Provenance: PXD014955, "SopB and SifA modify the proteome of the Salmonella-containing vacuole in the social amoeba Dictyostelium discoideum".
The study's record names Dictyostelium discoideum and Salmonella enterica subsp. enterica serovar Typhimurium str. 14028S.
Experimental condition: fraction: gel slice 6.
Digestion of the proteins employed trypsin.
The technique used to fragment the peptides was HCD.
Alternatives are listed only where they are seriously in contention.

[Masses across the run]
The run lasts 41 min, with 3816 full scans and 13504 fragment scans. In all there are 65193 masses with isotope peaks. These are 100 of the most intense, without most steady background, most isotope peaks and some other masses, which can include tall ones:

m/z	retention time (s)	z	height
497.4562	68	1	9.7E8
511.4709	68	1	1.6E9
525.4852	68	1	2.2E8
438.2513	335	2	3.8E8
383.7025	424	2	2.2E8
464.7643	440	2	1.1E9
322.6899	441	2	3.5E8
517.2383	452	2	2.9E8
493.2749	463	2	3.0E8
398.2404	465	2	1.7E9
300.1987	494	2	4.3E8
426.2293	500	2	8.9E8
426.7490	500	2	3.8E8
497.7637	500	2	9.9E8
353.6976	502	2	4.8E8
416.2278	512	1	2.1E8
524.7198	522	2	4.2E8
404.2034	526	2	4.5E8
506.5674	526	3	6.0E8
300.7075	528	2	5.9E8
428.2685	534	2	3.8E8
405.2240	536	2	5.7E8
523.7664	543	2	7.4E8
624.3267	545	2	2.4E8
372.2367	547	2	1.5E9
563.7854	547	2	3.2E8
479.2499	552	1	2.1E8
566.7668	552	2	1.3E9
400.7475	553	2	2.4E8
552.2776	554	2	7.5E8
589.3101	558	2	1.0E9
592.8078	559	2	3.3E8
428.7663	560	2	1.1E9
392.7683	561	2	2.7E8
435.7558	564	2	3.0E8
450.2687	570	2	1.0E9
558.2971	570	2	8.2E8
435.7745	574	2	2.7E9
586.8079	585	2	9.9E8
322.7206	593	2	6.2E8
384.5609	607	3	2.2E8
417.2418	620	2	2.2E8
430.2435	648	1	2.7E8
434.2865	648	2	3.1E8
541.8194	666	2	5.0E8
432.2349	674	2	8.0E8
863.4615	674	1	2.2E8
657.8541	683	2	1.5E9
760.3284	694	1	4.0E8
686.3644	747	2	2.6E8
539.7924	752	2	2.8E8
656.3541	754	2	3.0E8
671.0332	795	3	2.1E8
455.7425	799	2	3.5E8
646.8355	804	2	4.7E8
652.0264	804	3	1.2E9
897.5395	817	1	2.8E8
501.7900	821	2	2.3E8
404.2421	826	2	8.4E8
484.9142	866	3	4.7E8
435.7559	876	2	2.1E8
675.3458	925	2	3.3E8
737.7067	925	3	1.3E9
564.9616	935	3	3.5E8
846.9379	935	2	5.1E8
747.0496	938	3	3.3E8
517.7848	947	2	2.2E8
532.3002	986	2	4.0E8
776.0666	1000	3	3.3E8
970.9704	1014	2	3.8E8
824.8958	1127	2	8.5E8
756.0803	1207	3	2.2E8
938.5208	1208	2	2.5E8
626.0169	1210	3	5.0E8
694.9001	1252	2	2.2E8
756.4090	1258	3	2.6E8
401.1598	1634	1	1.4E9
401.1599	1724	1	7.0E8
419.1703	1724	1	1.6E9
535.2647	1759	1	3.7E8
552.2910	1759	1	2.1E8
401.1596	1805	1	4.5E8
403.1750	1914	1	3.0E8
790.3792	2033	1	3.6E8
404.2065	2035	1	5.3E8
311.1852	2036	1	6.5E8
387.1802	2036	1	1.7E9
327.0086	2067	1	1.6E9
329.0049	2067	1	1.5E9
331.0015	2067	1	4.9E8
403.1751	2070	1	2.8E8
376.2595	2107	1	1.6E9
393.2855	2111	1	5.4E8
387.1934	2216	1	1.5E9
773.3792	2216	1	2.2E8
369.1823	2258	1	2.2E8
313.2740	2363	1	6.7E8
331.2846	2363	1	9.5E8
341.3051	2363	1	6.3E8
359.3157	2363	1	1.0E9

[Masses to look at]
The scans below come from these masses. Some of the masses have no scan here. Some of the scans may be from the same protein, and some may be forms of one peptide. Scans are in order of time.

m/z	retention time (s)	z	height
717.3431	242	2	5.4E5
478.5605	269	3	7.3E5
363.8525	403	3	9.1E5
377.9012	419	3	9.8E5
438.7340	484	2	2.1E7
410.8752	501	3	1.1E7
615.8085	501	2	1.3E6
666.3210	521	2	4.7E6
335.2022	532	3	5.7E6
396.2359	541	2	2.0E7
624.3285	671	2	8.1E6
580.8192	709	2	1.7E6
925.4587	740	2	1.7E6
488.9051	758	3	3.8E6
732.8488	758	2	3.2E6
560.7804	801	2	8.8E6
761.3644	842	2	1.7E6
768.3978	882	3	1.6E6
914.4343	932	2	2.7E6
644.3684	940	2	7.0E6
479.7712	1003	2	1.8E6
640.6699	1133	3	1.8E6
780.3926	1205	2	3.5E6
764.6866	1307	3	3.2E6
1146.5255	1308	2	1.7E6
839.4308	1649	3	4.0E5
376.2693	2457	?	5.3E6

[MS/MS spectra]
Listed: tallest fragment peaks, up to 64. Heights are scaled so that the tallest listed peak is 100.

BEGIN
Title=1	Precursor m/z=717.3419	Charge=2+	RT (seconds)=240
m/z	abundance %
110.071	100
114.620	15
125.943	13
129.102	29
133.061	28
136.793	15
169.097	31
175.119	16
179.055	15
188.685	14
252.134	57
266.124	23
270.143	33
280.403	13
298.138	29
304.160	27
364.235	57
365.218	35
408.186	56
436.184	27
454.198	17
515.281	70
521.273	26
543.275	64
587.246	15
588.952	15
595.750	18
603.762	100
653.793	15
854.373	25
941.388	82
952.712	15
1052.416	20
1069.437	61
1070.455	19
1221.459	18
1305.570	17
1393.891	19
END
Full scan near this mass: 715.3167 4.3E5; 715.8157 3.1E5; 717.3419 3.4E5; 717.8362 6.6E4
Proposed sequence: IIHQSGYSNEER as its M+1 isotope, 0.90
From: Guanine nucleotide-binding protein alpha-2 subunit (gpaB, P16051)
Peak annotations: 175.119 [y1] | 304.160 [y2] | 854.373 [y7] | 941.388 [y8] | 1069.437 [y9] | 603.762 [y10++] | 364.235 [b3] | 1052.416 [y9-NH3] | 436.184 [QSGY internal] | 110.071 [immonium H]

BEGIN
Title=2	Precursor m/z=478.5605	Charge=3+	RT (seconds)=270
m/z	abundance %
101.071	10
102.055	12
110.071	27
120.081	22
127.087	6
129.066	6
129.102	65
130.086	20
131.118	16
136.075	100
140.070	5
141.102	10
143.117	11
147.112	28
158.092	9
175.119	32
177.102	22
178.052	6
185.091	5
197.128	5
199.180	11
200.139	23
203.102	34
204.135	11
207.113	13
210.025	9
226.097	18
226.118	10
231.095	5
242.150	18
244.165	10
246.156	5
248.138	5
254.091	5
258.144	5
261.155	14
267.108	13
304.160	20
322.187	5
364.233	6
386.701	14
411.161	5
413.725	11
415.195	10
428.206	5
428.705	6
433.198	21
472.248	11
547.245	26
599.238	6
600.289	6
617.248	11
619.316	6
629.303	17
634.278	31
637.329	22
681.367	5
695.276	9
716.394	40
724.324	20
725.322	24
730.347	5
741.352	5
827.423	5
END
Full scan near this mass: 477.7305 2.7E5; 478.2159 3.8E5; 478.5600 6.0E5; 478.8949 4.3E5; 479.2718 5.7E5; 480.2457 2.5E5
Proposed sequence: IIHQ[+0.9840]SGYSNEER, 0.95
From: Guanine nucleotide-binding protein alpha-2 subunit (gpaB, P16051)
Peak annotations: 175.119 [y1] | 304.160 [y2] | 433.198 [y3] | 547.245 [y4] | 634.278 [y5] | 364.233 [b3] | 637.329 [b6] | 158.092 [y1-NH3] | 415.195 [y3-H2O] | 617.248 [y5-NH3] | 619.316 [b6-H2O] | 199.180 [a2] | 411.161 [HQ[+0.9840]SG internal] | 102.055 [immonium E] | 110.071 [immonium H] | 136.075 [immonium Y]

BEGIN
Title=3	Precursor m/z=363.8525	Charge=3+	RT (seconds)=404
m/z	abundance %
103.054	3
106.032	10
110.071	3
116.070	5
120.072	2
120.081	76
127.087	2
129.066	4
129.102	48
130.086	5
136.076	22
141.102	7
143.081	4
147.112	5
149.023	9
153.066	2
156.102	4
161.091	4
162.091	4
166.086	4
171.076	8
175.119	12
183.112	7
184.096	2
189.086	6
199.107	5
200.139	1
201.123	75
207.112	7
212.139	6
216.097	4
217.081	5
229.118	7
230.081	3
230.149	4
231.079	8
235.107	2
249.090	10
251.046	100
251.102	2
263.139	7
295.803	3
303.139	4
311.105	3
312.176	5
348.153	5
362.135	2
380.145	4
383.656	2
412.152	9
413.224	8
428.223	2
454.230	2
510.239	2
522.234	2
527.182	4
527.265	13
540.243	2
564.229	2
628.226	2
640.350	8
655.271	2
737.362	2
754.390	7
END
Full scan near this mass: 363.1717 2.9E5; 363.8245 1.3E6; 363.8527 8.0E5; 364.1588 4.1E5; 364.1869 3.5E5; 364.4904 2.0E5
Proposed sequence: FSTNLNTHR, 0.99
From: SH3 domain-containing protein (DDB_G0274805, C7FZZ0)
Peak annotations: 175.119 [y1] | 312.176 [y2] | 413.224 [y3] | 207.112 [y3++] | 527.265 [y4] | 640.350 [y5] | 754.390 [y6] | 428.223 [y7++] | 235.107 [b2] | 510.239 [y4-NH3] | 737.362 [y6-NH3] | 110.071 [immonium H] | 120.081 [immonium F]

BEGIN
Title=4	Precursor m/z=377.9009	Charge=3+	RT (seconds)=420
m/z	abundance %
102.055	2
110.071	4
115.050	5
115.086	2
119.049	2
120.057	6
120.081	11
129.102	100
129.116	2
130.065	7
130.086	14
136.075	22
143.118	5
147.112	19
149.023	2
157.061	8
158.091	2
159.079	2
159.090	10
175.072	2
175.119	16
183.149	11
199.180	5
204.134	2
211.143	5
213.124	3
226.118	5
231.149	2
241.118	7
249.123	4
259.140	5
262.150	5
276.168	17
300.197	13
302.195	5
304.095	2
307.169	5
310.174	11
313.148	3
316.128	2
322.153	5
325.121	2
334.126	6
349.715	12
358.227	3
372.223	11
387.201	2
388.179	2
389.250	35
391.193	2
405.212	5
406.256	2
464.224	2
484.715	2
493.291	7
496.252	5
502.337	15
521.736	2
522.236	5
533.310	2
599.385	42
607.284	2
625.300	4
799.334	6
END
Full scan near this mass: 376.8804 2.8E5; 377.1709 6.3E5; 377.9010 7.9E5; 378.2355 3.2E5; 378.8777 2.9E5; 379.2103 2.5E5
Proposed sequence: KEFKPIITR, 0.99
From: Guanine nucleotide-binding protein alpha-2 subunit (gpaB, P16051)
Peak annotations: 175.119 [y1] | 276.168 [y2] | 389.250 [y3] | 502.337 [y4] | 599.385 [y5] | 300.197 [y5++] | 405.212 [b3] | 533.310 [b4] | 372.223 [b6++] | 158.091 [y1-NH3] | 259.140 [y2-NH3] | 493.291 [y8-H2O++] | 241.118 [b2-NH3] | 387.201 [b3-H2O] | 388.179 [b3-NH3] | 307.169 [b5-NH3++] | 102.055 [immonium E] | 120.081 [immonium F]

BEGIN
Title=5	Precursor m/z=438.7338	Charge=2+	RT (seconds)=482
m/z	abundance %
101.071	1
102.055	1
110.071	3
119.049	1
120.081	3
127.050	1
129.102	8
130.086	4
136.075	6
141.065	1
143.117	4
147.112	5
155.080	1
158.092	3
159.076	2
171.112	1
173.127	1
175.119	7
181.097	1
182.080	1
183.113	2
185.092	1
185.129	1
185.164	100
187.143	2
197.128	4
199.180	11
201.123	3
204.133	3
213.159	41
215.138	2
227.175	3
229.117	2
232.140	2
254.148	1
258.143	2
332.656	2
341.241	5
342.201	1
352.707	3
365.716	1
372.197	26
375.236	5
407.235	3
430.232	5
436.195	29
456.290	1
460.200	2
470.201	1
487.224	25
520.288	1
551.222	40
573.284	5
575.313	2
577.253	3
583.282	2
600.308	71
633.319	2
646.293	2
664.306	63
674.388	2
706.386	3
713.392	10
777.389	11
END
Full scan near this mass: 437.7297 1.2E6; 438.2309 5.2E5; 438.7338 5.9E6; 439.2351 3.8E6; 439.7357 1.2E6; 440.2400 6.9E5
Proposed sequence: VLLDGM[+15.9949]GR, 0.95
From: Guanine nucleotide-binding protein alpha-2 subunit (gpaB, P16051)
Peak annotations: 175.119 [y1] | 232.140 [y2] | 436.195 [y4] | 551.222 [y5] | 664.306 [y6] | 332.656 [y6++] | 777.389 [y7] | 213.159 [b2] | 158.092 [y1-NH3] | 372.197 [y4-CH4SO] | 487.224 [y5-CH4SO] | 600.308 [y6-CH4SO] | 646.293 [y6-H2O] | 713.392 [y7-CH4SO] | 185.164 [a2] | 199.180 [LL-CO internal] | 201.123 [LD-CO internal] | 227.175 [LL internal] | 229.117 [LD internal] | 342.201 [LLD internal]

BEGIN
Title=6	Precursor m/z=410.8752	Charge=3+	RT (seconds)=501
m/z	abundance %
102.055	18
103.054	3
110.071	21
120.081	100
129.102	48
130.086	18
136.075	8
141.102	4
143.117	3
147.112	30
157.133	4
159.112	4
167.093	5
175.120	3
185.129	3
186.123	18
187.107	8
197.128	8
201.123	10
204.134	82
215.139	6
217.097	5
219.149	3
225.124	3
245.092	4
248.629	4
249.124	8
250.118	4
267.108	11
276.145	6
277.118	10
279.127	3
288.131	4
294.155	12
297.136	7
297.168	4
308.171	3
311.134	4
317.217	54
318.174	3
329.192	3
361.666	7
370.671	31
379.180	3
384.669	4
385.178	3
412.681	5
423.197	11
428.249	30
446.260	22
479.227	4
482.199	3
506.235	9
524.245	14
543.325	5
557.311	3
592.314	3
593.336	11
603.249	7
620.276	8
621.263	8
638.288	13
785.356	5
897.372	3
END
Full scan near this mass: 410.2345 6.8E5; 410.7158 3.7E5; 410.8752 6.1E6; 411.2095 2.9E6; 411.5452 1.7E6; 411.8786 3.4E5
Proposed sequence: GVHETNFEIGK, 0.99
From: Guanine nucleotide-binding protein alpha-2 subunit (gpaB, P16051)
Peak annotations: 147.112 [y1] | 204.134 [y2] | 317.217 [y3] | 159.112 [y3++] | 446.260 [y4] | 297.168 [y5++] | 294.155 [b3] | 423.197 [b4] | 524.245 [b5] | 638.288 [b6] | 785.356 [b7] | 130.086 [y1-NH3] | 186.123 [y2-H2O] | 187.107 [y2-NH3] | 428.249 [y4-H2O] | 276.145 [b3-H2O] | 506.235 [b5-H2O] | 620.276 [b6-H2O] | 621.263 [b6-NH3] | 311.134 [b6-NH3++] | 384.669 [b7-NH3++] | 897.372 [b8-NH3] | 129.102 [a2] | 249.124 [FE-CO internal] | 267.108 [HE internal] | 277.118 [FE internal] | 482.199 [HETN internal] | 102.055 [immonium E] | 110.071 [immonium H] | 120.081 [immonium F]

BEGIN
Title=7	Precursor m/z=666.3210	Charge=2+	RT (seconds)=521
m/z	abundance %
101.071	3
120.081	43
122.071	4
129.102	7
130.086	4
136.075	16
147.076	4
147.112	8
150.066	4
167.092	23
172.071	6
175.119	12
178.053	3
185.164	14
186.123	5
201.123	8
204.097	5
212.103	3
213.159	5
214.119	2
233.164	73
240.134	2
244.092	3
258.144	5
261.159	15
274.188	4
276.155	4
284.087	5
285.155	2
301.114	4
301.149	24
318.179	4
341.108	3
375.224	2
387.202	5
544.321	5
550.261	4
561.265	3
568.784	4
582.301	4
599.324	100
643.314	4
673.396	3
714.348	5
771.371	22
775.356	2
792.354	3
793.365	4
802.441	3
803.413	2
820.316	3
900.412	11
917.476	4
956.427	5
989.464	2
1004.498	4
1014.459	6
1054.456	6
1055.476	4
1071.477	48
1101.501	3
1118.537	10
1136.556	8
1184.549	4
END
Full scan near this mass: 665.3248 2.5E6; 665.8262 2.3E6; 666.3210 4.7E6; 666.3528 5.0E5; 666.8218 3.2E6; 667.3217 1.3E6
Proposed sequence: FIGNEGDPNNVR, 0.99
From: Lysosome membrane protein 2-B (lmpB, Q9BKJ9)
Peak annotations: 175.119 [y1] | 274.188 [y2] | 599.324 [y5] | 714.348 [y6] | 771.371 [y7] | 900.412 [y8] | 1014.459 [y9] | 1071.477 [y10] | 1184.549 [y11] | 261.159 [b2] | 318.179 [b3] | 561.265 [b5] | 582.301 [y5-NH3] | 1054.456 [y10-NH3] | 233.164 [a2] | 172.071 [GN internal] | 186.123 [NV-CO internal] | 212.103 [PN internal] | 214.119 [NV internal] | 244.092 [NE internal] | 285.155 [IGN internal] | 301.114 [GNE internal] | 120.081 [immonium F]

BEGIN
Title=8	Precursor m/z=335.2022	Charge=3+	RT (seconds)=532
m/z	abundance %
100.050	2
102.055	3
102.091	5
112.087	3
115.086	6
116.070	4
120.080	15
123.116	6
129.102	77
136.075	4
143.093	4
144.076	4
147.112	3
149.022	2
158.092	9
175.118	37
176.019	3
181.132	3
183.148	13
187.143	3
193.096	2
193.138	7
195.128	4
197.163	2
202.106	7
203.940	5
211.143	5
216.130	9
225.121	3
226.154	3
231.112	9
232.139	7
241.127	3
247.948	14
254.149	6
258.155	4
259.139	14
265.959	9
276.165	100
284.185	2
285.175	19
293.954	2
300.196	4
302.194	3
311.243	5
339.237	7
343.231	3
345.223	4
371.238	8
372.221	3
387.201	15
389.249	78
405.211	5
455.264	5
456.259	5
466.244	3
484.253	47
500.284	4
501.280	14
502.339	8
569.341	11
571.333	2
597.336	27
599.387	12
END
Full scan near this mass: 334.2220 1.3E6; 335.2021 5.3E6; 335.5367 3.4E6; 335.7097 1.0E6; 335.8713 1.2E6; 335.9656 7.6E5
Against scan 4, the neutral mass is about 128.10 Da lighter. Recurring here: scan 4's y1, y2, y3, y5 and y5++. Shifted by that mass: that scan's b4 to 405.211 (b3 here).
Proposed sequence: EFKPIITR, 0.85
From: Guanine nucleotide-binding protein alpha-2 subunit (gpaB, P16051)
Peak annotations: 175.118 [y1] | 276.165 [y2] | 389.249 [y3] | 195.128 [y3++] | 599.387 [y5] | 300.196 [y5++] | 405.211 [b3] | 158.092 [y1-NH3] | 258.155 [y2-H2O] | 259.139 [y2-NH3] | 371.238 [y3-H2O] | 372.221 [y3-NH3] | 387.201 [b3-H2O] | 484.253 [b4-H2O] | 597.336 [b5-H2O] | 102.055 [a1] | 183.148 [PI-CO internal] | 211.143 [PI internal] | 226.154 [KP internal] | 339.237 [KPI internal] | 112.087 [immonium R-NH3] | 120.080 [immonium F]

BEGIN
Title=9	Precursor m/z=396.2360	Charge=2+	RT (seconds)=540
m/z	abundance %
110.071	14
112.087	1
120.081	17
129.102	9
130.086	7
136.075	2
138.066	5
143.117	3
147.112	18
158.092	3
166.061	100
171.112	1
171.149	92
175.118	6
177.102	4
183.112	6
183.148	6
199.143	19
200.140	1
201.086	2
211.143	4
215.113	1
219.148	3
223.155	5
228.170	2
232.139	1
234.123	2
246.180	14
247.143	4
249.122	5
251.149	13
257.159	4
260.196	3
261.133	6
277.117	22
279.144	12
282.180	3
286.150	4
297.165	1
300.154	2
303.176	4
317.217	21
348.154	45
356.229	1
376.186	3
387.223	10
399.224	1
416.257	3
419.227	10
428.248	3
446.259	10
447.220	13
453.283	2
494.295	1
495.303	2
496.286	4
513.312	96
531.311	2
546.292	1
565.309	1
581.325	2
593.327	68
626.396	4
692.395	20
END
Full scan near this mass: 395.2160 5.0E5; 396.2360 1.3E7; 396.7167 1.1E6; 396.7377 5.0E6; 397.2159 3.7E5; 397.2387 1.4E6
Proposed sequence: VVFEAVK, 0.98
From: Guanine nucleotide-binding protein alpha-2 subunit (gpaB, P16051)
Peak annotations: 147.112 [y1] | 246.180 [y2] | 317.217 [y3] | 446.259 [y4] | 593.327 [y5] | 297.165 [y5++] | 692.395 [y6] | 199.143 [b2] | 546.292 [b5] | 129.102 [y1-H2O] | 130.086 [y1-NH3] | 228.170 [y2-H2O] | 428.248 [y4-H2O] | 171.149 [a2] | 300.154 [EAV internal] | 348.154 [FEA internal] | 376.186 [VFE internal] | 447.220 [VFEA internal] | 120.081 [immonium F]

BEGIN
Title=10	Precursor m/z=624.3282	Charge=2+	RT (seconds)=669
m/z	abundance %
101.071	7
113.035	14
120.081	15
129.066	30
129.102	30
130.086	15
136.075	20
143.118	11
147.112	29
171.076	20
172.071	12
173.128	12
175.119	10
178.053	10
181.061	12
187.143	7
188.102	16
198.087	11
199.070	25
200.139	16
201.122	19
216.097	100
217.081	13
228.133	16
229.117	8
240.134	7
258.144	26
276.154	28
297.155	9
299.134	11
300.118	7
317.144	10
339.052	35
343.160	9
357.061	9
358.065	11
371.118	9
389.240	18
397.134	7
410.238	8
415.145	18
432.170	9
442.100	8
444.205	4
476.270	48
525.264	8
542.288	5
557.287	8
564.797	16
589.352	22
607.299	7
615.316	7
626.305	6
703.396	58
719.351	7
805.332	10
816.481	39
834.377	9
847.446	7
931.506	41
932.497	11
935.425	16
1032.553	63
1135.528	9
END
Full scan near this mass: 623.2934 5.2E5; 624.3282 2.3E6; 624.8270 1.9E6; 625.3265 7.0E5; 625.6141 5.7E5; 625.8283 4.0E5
Proposed sequence: TNTDINLSIEK, 0.99
From: Guanine nucleotide-binding protein alpha-2 subunit (gpaB, P16051)
Peak annotations: 147.112 [y1] | 276.154 [y2] | 389.240 [y3] | 476.270 [y4] | 589.352 [y5] | 703.396 [y6] | 816.481 [y7] | 931.506 [y8] | 1032.553 [y9] | 216.097 [b2] | 317.144 [b3] | 432.170 [b4] | 129.102 [y1-H2O] | 130.086 [y1-NH3] | 258.144 [y2-H2O] | 564.797 [y10-H2O++] | 198.087 [b2-H2O] | 199.070 [b2-NH3] | 299.134 [b3-H2O] | 300.118 [b3-NH3] | 415.145 [b4-NH3] | 188.102 [a2] | 615.316 [prec-H2O++] | 173.128 [LS-CO internal] | 200.139 [IN-CO internal] | 201.122 [LS internal] | 217.081 [TD internal] | 228.133 [IN internal] | 229.117 [DI internal] | 343.160 [DIN internal] | 444.205 [NTDI internal]

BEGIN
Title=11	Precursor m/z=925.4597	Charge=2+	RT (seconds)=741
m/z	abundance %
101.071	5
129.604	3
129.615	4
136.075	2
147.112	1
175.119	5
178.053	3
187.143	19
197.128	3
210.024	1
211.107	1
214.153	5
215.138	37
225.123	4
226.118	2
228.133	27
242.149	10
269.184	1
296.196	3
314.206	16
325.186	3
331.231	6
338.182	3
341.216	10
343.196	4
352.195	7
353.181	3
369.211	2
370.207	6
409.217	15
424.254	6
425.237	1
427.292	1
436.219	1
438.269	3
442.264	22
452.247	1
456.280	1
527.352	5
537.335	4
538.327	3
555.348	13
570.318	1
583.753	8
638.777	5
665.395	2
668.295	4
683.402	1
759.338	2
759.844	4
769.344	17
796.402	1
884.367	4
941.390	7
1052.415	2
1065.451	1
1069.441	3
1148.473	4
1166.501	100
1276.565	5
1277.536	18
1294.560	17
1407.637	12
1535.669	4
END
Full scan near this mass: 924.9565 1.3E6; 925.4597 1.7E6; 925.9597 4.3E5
Proposed sequence: TLVQIQPQGDTGSDAYR as its M+1 isotope, 0.99
From: SH3 domain-containing protein (DDB_G0274805, C7FZZ0)
Peak annotations: 175.119 [y1] | 338.182 [y2] | 409.217 [y3] | 668.295 [y6] | 769.344 [y7] | 884.367 [y8] | 941.390 [y9] | 1069.441 [y10] | 1166.501 [y11] | 583.753 [y11++] | 1294.560 [y12] | 1407.637 [y13] | 215.138 [b2] | 314.206 [b3] | 442.264 [b4] | 555.348 [b5] | 683.402 [b6] | 1052.415 [y10-NH3] | 1277.536 [y12-NH3] | 638.777 [y12-H2O++] | 759.844 [y14-NH3++] | 197.128 [b2-H2O] | 296.196 [b3-H2O] | 424.254 [b4-H2O] | 425.237 [b4-NH3] | 537.335 [b5-H2O] | 538.327 [b5-NH3] | 665.395 [b6-H2O] | 187.143 [a2] | 527.352 [a5] | 214.153 [QI-CO internal] | 226.118 [QP internal] | 228.133 [VQ internal] | 242.149 [QI internal] | 341.216 [LVQ internal] | 370.207 [QIQ internal] | 101.071 [immonium Q] | 136.075 [immonium Y]

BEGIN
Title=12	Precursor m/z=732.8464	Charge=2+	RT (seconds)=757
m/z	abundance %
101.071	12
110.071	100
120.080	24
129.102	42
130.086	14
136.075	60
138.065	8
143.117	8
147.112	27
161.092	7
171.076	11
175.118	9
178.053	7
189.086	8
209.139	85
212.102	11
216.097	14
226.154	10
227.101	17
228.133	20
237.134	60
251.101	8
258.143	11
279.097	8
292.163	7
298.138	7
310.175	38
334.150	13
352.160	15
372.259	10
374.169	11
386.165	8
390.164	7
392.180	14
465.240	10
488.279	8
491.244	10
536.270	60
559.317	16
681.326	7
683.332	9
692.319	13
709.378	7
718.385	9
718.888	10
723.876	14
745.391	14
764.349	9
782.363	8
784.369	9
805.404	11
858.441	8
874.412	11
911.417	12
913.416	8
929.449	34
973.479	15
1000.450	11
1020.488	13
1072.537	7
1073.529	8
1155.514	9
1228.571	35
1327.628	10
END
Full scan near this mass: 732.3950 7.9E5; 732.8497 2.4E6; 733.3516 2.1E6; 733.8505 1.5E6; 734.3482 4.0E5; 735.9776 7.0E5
Proposed sequence: HVDLSETFPEYK, 0.90
From: Guanine nucleotide-binding protein alpha-2 subunit (gpaB, P16051)
Peak annotations: 147.112 [y1] | 310.175 [y2] | 536.270 [y4] | 683.332 [y5] | 784.369 [y6] | 913.416 [y7] | 1000.450 [y8] | 1228.571 [y10] | 1327.628 [y11] | 237.134 [b2] | 352.160 [b3] | 465.240 [b4] | 681.326 [b6] | 782.363 [b7] | 929.449 [b8] | 1155.514 [b10] | 129.102 [y1-H2O] | 130.086 [y1-NH3] | 292.163 [y2-H2O] | 334.150 [b3-H2O] | 764.349 [b7-H2O] | 911.417 [b8-H2O] | 209.139 [a2] | 227.101 [PE internal] | 374.169 [FPE internal] | 390.164 [PEY internal] | 110.071 [immonium H] | 120.080 [immonium F] | 136.075 [immonium Y]

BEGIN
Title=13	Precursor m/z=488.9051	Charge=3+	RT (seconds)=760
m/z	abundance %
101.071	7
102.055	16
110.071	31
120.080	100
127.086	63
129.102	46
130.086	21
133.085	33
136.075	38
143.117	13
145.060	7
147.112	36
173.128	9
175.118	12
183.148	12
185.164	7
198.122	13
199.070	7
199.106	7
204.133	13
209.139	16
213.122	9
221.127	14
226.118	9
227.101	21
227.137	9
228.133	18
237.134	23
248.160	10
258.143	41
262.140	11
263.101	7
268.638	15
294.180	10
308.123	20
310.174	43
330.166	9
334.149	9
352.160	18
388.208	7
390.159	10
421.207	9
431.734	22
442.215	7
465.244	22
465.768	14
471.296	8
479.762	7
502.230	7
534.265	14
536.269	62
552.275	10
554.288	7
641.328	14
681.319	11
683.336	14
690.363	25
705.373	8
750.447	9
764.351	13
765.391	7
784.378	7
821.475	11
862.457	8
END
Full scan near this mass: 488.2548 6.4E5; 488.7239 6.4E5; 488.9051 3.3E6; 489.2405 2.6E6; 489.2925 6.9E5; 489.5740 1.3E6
The same neutral mass as scan 12, in a different charge state and at about the same time. The peaks in common include scan 12's b3, b4, b6, y1, y2, y4, y5 and y6.
Proposed sequence: HVDLSETFPEYK, 0.99
From: Guanine nucleotide-binding protein alpha-2 subunit (gpaB, P16051)
Peak annotations: 147.112 [y1] | 310.174 [y2] | 536.269 [y4] | 268.638 [y4++] | 683.336 [y5] | 784.378 [y6] | 237.134 [b2] | 352.160 [b3] | 465.244 [b4] | 552.275 [b5] | 681.319 [b6] | 129.102 [y1-H2O] | 130.086 [y1-NH3] | 421.207 [y3-H2O] | 334.149 [b3-H2O] | 534.265 [b5-H2O] | 764.351 [b7-H2O] | 209.139 [a2] | 199.106 [PE-CO internal] | 227.101 [PE internal] | 330.166 [LSE internal] | 102.055 [immonium E] | 110.071 [immonium H] | 120.080 [immonium F] | 136.075 [immonium Y]

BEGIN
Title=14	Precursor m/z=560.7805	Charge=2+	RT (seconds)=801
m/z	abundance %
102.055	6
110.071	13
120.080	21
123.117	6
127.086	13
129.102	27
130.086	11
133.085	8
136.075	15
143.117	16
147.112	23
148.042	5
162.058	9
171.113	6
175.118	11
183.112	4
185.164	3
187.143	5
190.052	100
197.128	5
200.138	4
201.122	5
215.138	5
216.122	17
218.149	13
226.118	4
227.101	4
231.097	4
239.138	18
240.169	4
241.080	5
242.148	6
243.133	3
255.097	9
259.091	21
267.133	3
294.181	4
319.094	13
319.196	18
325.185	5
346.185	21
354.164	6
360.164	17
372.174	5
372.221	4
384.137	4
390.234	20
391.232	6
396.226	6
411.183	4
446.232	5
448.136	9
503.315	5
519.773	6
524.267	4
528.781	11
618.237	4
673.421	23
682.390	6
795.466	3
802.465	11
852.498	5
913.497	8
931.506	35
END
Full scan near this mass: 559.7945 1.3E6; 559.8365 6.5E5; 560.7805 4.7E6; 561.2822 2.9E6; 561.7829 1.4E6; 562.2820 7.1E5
Proposed sequence: [+42.0106]-M[+15.9949]EELGLATAK, 0.99
From: 26S proteasome regulatory subunit 6B homolog (psmC4, P34123)
Peak annotations: 147.112 [y1] | 218.149 [y2] | 319.196 [y3] | 390.234 [y4] | 503.315 [y5] | 673.421 [y7] | 802.465 [y8] | 931.506 [y9] | 190.052 [b1] | 319.094 [b2] | 448.136 [b3] | 618.237 [b5] | 129.102 [y1-H2O] | 130.086 [y1-NH3] | 200.138 [y2-H2O] | 201.122 [y2-NH3] | 372.221 [y4-H2O] | 913.497 [y9-H2O] | 255.097 [b2-CH4SO] | 384.137 [b3-CH4SO] | 162.058 [a1] | 528.781 [prec-CH4SO++] | 143.117 [LG-CO internal] | 171.113 [LG internal] | 215.138 [EL-CO internal] | 231.097 [EE-CO internal] | 241.080 [EE-H2O internal] | 242.148 [GLA internal] | 243.133 [EL internal] | 259.091 [EE internal] | 354.164 [EEL-H2O internal] | 372.174 [EEL internal] | 102.055 [immonium E]

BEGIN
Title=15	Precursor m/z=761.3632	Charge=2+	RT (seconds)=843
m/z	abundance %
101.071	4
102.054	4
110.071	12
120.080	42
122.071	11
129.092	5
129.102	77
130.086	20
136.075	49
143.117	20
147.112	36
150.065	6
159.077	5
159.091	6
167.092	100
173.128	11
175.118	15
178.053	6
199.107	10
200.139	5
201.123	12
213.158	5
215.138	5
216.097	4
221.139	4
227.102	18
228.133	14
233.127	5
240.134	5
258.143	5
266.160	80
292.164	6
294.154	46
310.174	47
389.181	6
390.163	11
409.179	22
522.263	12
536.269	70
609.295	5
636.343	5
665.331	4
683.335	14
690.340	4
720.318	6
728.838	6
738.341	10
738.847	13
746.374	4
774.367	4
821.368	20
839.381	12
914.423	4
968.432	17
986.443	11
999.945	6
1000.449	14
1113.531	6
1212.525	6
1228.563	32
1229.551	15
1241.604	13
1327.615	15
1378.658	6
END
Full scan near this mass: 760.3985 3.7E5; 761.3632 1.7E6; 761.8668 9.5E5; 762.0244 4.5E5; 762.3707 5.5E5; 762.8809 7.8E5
Relative to scan 13, the neutral mass is about 57.02 Da heavier. Shared peaks include scan 13's y1, y2, y4 and y5. Shifted by that mass: scan 13's b2 to 294.154, b3 to 409.179, b4 to 522.263, b5 to 609.295, b6 to 738.341.
Proposed sequence: H[+57.0215]VDLSETFPEYK, 0.55; [+57.0215]-HVDLSETFPEYK, 0.15
The site of the modification is ambiguous.
From: Guanine nucleotide-binding protein alpha-2 subunit (gpaB, P16051), if the peptide is right
Peak annotations, assuming the first: 147.112 [y1] | 310.174 [y2] | 536.269 [y4] | 683.335 [y5] | 1000.449 [y8] | 1113.531 [y9] | 1228.563 [y10] | 294.154 [b2] | 409.179 [b3] | 522.263 [b4] | 609.295 [b5] | 738.341 [b6] | 839.381 [b7] | 986.443 [b8] | 129.102 [y1-H2O] | 130.086 [y1-NH3] | 292.164 [y2-H2O] | 665.331 [y5-H2O] | 720.318 [b6-H2O] | 821.368 [b7-H2O] | 968.432 [b8-H2O] | 167.092 [a1] | 266.160 [a2] | 173.128 [LS-CO internal] | 199.107 [PE-CO internal] | 201.123 [LS internal] | 227.102 [PE internal] | 390.163 [PEY internal] | 102.054 [immonium E] | 110.071 [immonium H] | 120.080 [immonium F] | 136.075 [immonium Y]

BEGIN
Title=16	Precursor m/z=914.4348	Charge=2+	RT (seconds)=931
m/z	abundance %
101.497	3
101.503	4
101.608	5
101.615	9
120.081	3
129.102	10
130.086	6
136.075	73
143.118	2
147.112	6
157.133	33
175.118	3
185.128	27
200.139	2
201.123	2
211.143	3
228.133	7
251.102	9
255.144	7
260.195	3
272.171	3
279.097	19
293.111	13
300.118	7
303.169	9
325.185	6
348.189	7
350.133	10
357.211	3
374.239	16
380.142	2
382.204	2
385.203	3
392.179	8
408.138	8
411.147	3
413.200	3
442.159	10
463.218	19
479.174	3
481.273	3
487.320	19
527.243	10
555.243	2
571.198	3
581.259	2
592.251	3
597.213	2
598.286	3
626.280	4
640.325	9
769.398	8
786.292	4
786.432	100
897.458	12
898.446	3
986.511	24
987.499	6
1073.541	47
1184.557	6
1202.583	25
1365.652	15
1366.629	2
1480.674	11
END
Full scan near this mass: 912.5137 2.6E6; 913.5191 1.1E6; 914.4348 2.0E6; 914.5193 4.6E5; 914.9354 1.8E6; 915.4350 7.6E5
Proposed sequence: ALYDYESAEPSDLNLK, 0.99
From: SH3 domain-containing protein (DDB_G0274805, C7FZZ0)
Peak annotations: 147.112 [y1] | 260.195 [y2] | 374.239 [y3] | 487.320 [y4] | 786.432 [y7] | 986.511 [y9] | 1073.541 [y10] | 1202.583 [y11] | 1365.652 [y12] | 1480.674 [y13] | 185.128 [b2] | 348.189 [b3] | 463.218 [b4] | 626.280 [b5] | 129.102 [y1-H2O] | 130.086 [y1-NH3] | 357.211 [y3-NH3] | 769.398 [y7-NH3] | 897.458 [y8-H2O] | 898.446 [y8-NH3] | 157.133 [a2] | 598.286 [a5] | 200.139 [LN-CO internal] | 228.133 [LN internal] | 251.102 [YD-CO internal] | 279.097 [YD internal] | 293.111 [YE internal] | 300.118 [PSD internal] | 380.142 [YES internal] | 392.179 [LYD internal] | 408.138 [DYE internal] | 413.200 [PSDL internal] | 442.159 [YDY internal] | 527.243 [PSDLN internal] | 555.243 [LYDY internal] | 571.198 [YDYE internal] | 640.325 [PSDLNL internal] | 136.075 [immonium Y]

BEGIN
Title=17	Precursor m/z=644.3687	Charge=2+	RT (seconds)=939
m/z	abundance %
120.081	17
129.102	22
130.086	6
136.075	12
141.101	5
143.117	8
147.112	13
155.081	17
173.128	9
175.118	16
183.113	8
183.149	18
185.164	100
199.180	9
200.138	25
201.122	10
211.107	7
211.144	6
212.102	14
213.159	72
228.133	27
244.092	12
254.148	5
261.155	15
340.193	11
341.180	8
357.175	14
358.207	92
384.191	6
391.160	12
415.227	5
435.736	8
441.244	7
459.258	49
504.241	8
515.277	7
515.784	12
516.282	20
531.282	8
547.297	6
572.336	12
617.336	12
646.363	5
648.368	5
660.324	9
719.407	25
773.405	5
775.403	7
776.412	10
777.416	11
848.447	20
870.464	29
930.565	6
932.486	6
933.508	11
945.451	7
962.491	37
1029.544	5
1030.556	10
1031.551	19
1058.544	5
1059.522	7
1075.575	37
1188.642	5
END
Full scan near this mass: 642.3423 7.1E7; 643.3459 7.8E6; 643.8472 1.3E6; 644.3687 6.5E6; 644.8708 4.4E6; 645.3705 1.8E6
Proposed sequence: VLLNEFITPNK, 0.99
From: SH3 domain-containing protein (DDB_G0274805, C7FZZ0)
Peak annotations: 147.112 [y1] | 261.155 [y2] | 358.207 [y3] | 459.258 [y4] | 572.336 [y5] | 719.407 [y6] | 848.447 [y7] | 962.491 [y8] | 1075.575 [y9] | 213.159 [b2] | 129.102 [y1-H2O] | 130.086 [y1-NH3] | 341.180 [y3-NH3] | 441.244 [y4-H2O] | 1058.544 [y9-NH3] | 185.164 [a2] | 200.138 [LN-CO internal] | 212.102 [PN internal] | 228.133 [LN internal] | 244.092 [NE internal] | 357.175 [LNE internal] | 391.160 [NEF internal] | 504.241 [LNEF internal] | 120.081 [immonium F]

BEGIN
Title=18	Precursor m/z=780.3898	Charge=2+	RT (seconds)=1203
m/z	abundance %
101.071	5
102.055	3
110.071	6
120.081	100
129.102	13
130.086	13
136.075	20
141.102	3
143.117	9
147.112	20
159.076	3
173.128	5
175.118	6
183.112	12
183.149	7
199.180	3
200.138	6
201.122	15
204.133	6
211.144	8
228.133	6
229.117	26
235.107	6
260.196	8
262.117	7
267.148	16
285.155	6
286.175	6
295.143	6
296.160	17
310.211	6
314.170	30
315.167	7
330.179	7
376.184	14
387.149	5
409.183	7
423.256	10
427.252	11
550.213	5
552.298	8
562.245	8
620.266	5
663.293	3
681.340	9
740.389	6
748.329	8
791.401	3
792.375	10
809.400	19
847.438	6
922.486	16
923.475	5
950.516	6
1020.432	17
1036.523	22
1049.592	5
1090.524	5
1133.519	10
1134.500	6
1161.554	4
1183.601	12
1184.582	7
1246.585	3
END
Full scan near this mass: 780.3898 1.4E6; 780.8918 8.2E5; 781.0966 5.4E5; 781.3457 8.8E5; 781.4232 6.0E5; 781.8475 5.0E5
Proposed sequence: LDFFNIQEEYIK as its M+1 isotope, 0.90
From: 26S proteasome regulatory subunit 6B homolog (psmC4, P34123)
Peak annotations: 147.112 [y1] | 260.196 [y2] | 423.256 [y3] | 552.298 [y4] | 681.340 [y5] | 809.400 [y6] | 922.486 [y7] | 1036.523 [y8] | 1183.601 [y9] | 229.117 [b2] | 376.184 [b3] | 129.102 [y1-H2O] | 130.086 [y1-NH3] | 791.401 [y6-H2O] | 792.375 [y6-NH3] | 620.266 [b5-NH3] | 201.122 [a2] | 200.138 [NI-CO internal] | 228.133 [NI internal] | 262.117 [FN internal] | 267.148 [FF-CO internal] | 295.143 [FF internal] | 387.149 [QEE internal] | 409.183 [FFN internal] | 550.213 [QEEY internal] | 101.071 [immonium Q] | 102.055 [immonium E] | 120.081 [immonium F] | 136.075 [immonium Y]

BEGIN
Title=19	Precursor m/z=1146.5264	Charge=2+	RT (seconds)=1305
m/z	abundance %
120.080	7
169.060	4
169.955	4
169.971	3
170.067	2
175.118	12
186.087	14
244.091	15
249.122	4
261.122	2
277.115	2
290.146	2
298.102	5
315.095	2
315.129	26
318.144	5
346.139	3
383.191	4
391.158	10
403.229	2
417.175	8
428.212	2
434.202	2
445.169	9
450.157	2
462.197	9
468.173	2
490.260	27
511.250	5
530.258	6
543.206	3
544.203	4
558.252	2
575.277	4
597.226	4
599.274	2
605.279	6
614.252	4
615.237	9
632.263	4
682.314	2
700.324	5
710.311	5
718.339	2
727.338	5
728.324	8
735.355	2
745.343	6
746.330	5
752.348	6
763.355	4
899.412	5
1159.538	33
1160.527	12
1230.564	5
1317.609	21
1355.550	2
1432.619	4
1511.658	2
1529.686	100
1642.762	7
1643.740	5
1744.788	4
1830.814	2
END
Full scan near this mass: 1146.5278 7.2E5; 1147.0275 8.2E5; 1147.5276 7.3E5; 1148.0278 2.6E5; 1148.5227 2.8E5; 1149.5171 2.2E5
Proposed sequence: ANEFSTLPDSAPYFFDSIDR, 0.99
From: Guanine nucleotide-binding protein alpha-2 subunit (gpaB, P16051)
Peak annotations: 175.118 [y1] | 290.146 [y2] | 403.229 [y3] | 490.260 [y4] | 605.279 [y5] | 752.348 [y6] | 899.412 [y7] | 1159.538 [y9] | 1317.609 [y11] | 1432.619 [y12] | 1529.686 [y13] | 1642.762 [y14] | 186.087 [b2] | 315.129 [b3] | 462.197 [b4] | 763.355 [b7] | 1230.564 [b12] | 1511.658 [y13-H2O] | 169.060 [b2-NH3] | 298.102 [b3-NH3] | 445.169 [b4-NH3] | 632.263 [b6-H2O] | 745.343 [b7-H2O] | 746.330 [b7-NH3] | 434.202 [a4] | 244.091 [NE internal] | 249.122 [EF-CO internal] | 261.122 [PY internal] | 277.115 [EF internal] | 391.158 [NEF internal] | 120.080 [immonium F]

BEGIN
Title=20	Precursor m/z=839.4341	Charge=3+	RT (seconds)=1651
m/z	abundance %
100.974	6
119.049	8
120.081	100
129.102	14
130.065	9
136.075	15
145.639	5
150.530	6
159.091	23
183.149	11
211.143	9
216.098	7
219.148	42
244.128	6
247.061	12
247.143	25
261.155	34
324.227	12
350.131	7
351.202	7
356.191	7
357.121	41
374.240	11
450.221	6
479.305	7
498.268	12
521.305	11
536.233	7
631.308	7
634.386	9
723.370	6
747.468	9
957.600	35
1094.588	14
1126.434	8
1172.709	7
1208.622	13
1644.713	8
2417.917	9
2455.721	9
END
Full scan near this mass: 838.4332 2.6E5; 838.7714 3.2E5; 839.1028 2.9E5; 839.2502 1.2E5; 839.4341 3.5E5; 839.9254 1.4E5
Proposed sequence: VFSDVC[+57.0215]N[+0.9840]SWFVNTPIILFLNK as its M+2 isotope, 0.45; VFSDVC[+57.0215]NSWFVNTPIILFLNK as its M+3 isotope, 0.40
The 1 Da shift has two readings: isotope or deamidation.
From: Guanine nucleotide-binding protein alpha-2 subunit (gpaB, P16051)
Peak annotations, assuming the first: 261.155 [y2] | 374.240 [y3] | 521.305 [y4] | 634.386 [y5] | 747.468 [y6] | 957.600 [y8] | 479.305 [y8++] | 1172.709 [y10] | 247.143 [b2] | 129.102 [y1-H2O] | 244.128 [y2-NH3] | 219.148 [a2] | 183.149 [PI-CO internal] | 211.143 [PI internal] | 216.098 [NT internal] | 324.227 [PII internal] | 350.131 [FSD internal] | 120.081 [immonium F] | 159.091 [immonium W]

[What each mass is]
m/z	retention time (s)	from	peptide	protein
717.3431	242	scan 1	IIHQSGYSNEER as its M+1 isotope	gpaB
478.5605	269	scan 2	IIHQ[+0.9840]SGYSNEER	gpaB
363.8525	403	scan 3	FSTNLNTHR	SH3 domain-containing protein (C7FZZ0)
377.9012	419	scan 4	KEFKPIITR	gpaB
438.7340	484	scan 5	VLLDGM[+15.9949]GR	gpaB
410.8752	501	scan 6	GVHETNFEIGK	gpaB
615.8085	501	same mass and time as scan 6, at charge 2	GVHETNFEIGK	gpaB
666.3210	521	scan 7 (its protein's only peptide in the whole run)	FIGNEGDPNNVR	lmpB (rests on one peptide)
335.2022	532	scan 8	EFKPIITR	gpaB
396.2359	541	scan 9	VVFEAVK	gpaB
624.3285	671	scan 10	TNTDINLSIEK	gpaB
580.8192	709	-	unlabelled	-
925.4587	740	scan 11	TLVQIQPQGDTGSDAYR as its M+1 isotope	SH3 domain-containing protein (C7FZZ0)
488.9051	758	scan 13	HVDLSETFPEYK	gpaB
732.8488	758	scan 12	HVDLSETFPEYK	gpaB
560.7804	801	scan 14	[+42.0106]-M[+15.9949]EELGLATAK	psmC4
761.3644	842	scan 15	H[+57.0215]VDLSETFPEYK (uncertain)	gpaB, if the peptide is right
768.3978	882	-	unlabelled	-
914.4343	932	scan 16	ALYDYESAEPSDLNLK	SH3 domain-containing protein (C7FZZ0)
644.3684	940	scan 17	VLLNEFITPNK	SH3 domain-containing protein (C7FZZ0)
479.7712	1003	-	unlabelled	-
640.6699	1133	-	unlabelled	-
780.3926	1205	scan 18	LDFFNIQEEYIK as its M+1 isotope	psmC4
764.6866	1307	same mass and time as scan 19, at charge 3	ANEFSTLPDSAPYFFDSIDR	gpaB
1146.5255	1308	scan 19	ANEFSTLPDSAPYFFDSIDR	gpaB
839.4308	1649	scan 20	VFSDVC[+57.0215]N[+0.9840]SWFVNTPIILFLNK as its M+2 isotope (uncertain)	gpaB
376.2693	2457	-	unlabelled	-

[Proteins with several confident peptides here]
- Scans 1, 2, 4, 5, 6, 8, 9, 10, 12, 13, 19 and 20: 10 peptides of Guanine nucleotide-binding protein alpha-2 subunit (gpaB, P16051). These scans cover residues 13-23, 53-73, 81-88, 146-165, 187-197, 253-273, 283-294 and 336-342 of its 357 residues. Scan 15 may belong here too.
- Scans 3, 11, 16 and 17: 4 peptides of SH3 domain-containing protein (DDB_G0274805, C7FZZ0). These scans cover residues 93-103, 208-216, 239-255 and 305-320 of its 357 residues.
- Scans 14 and 18: 2 peptides of 26S proteasome regulatory subunit 6B homolog (psmC4, P34123). These scans cover residues 1-10 and 36-47 of its 403 residues.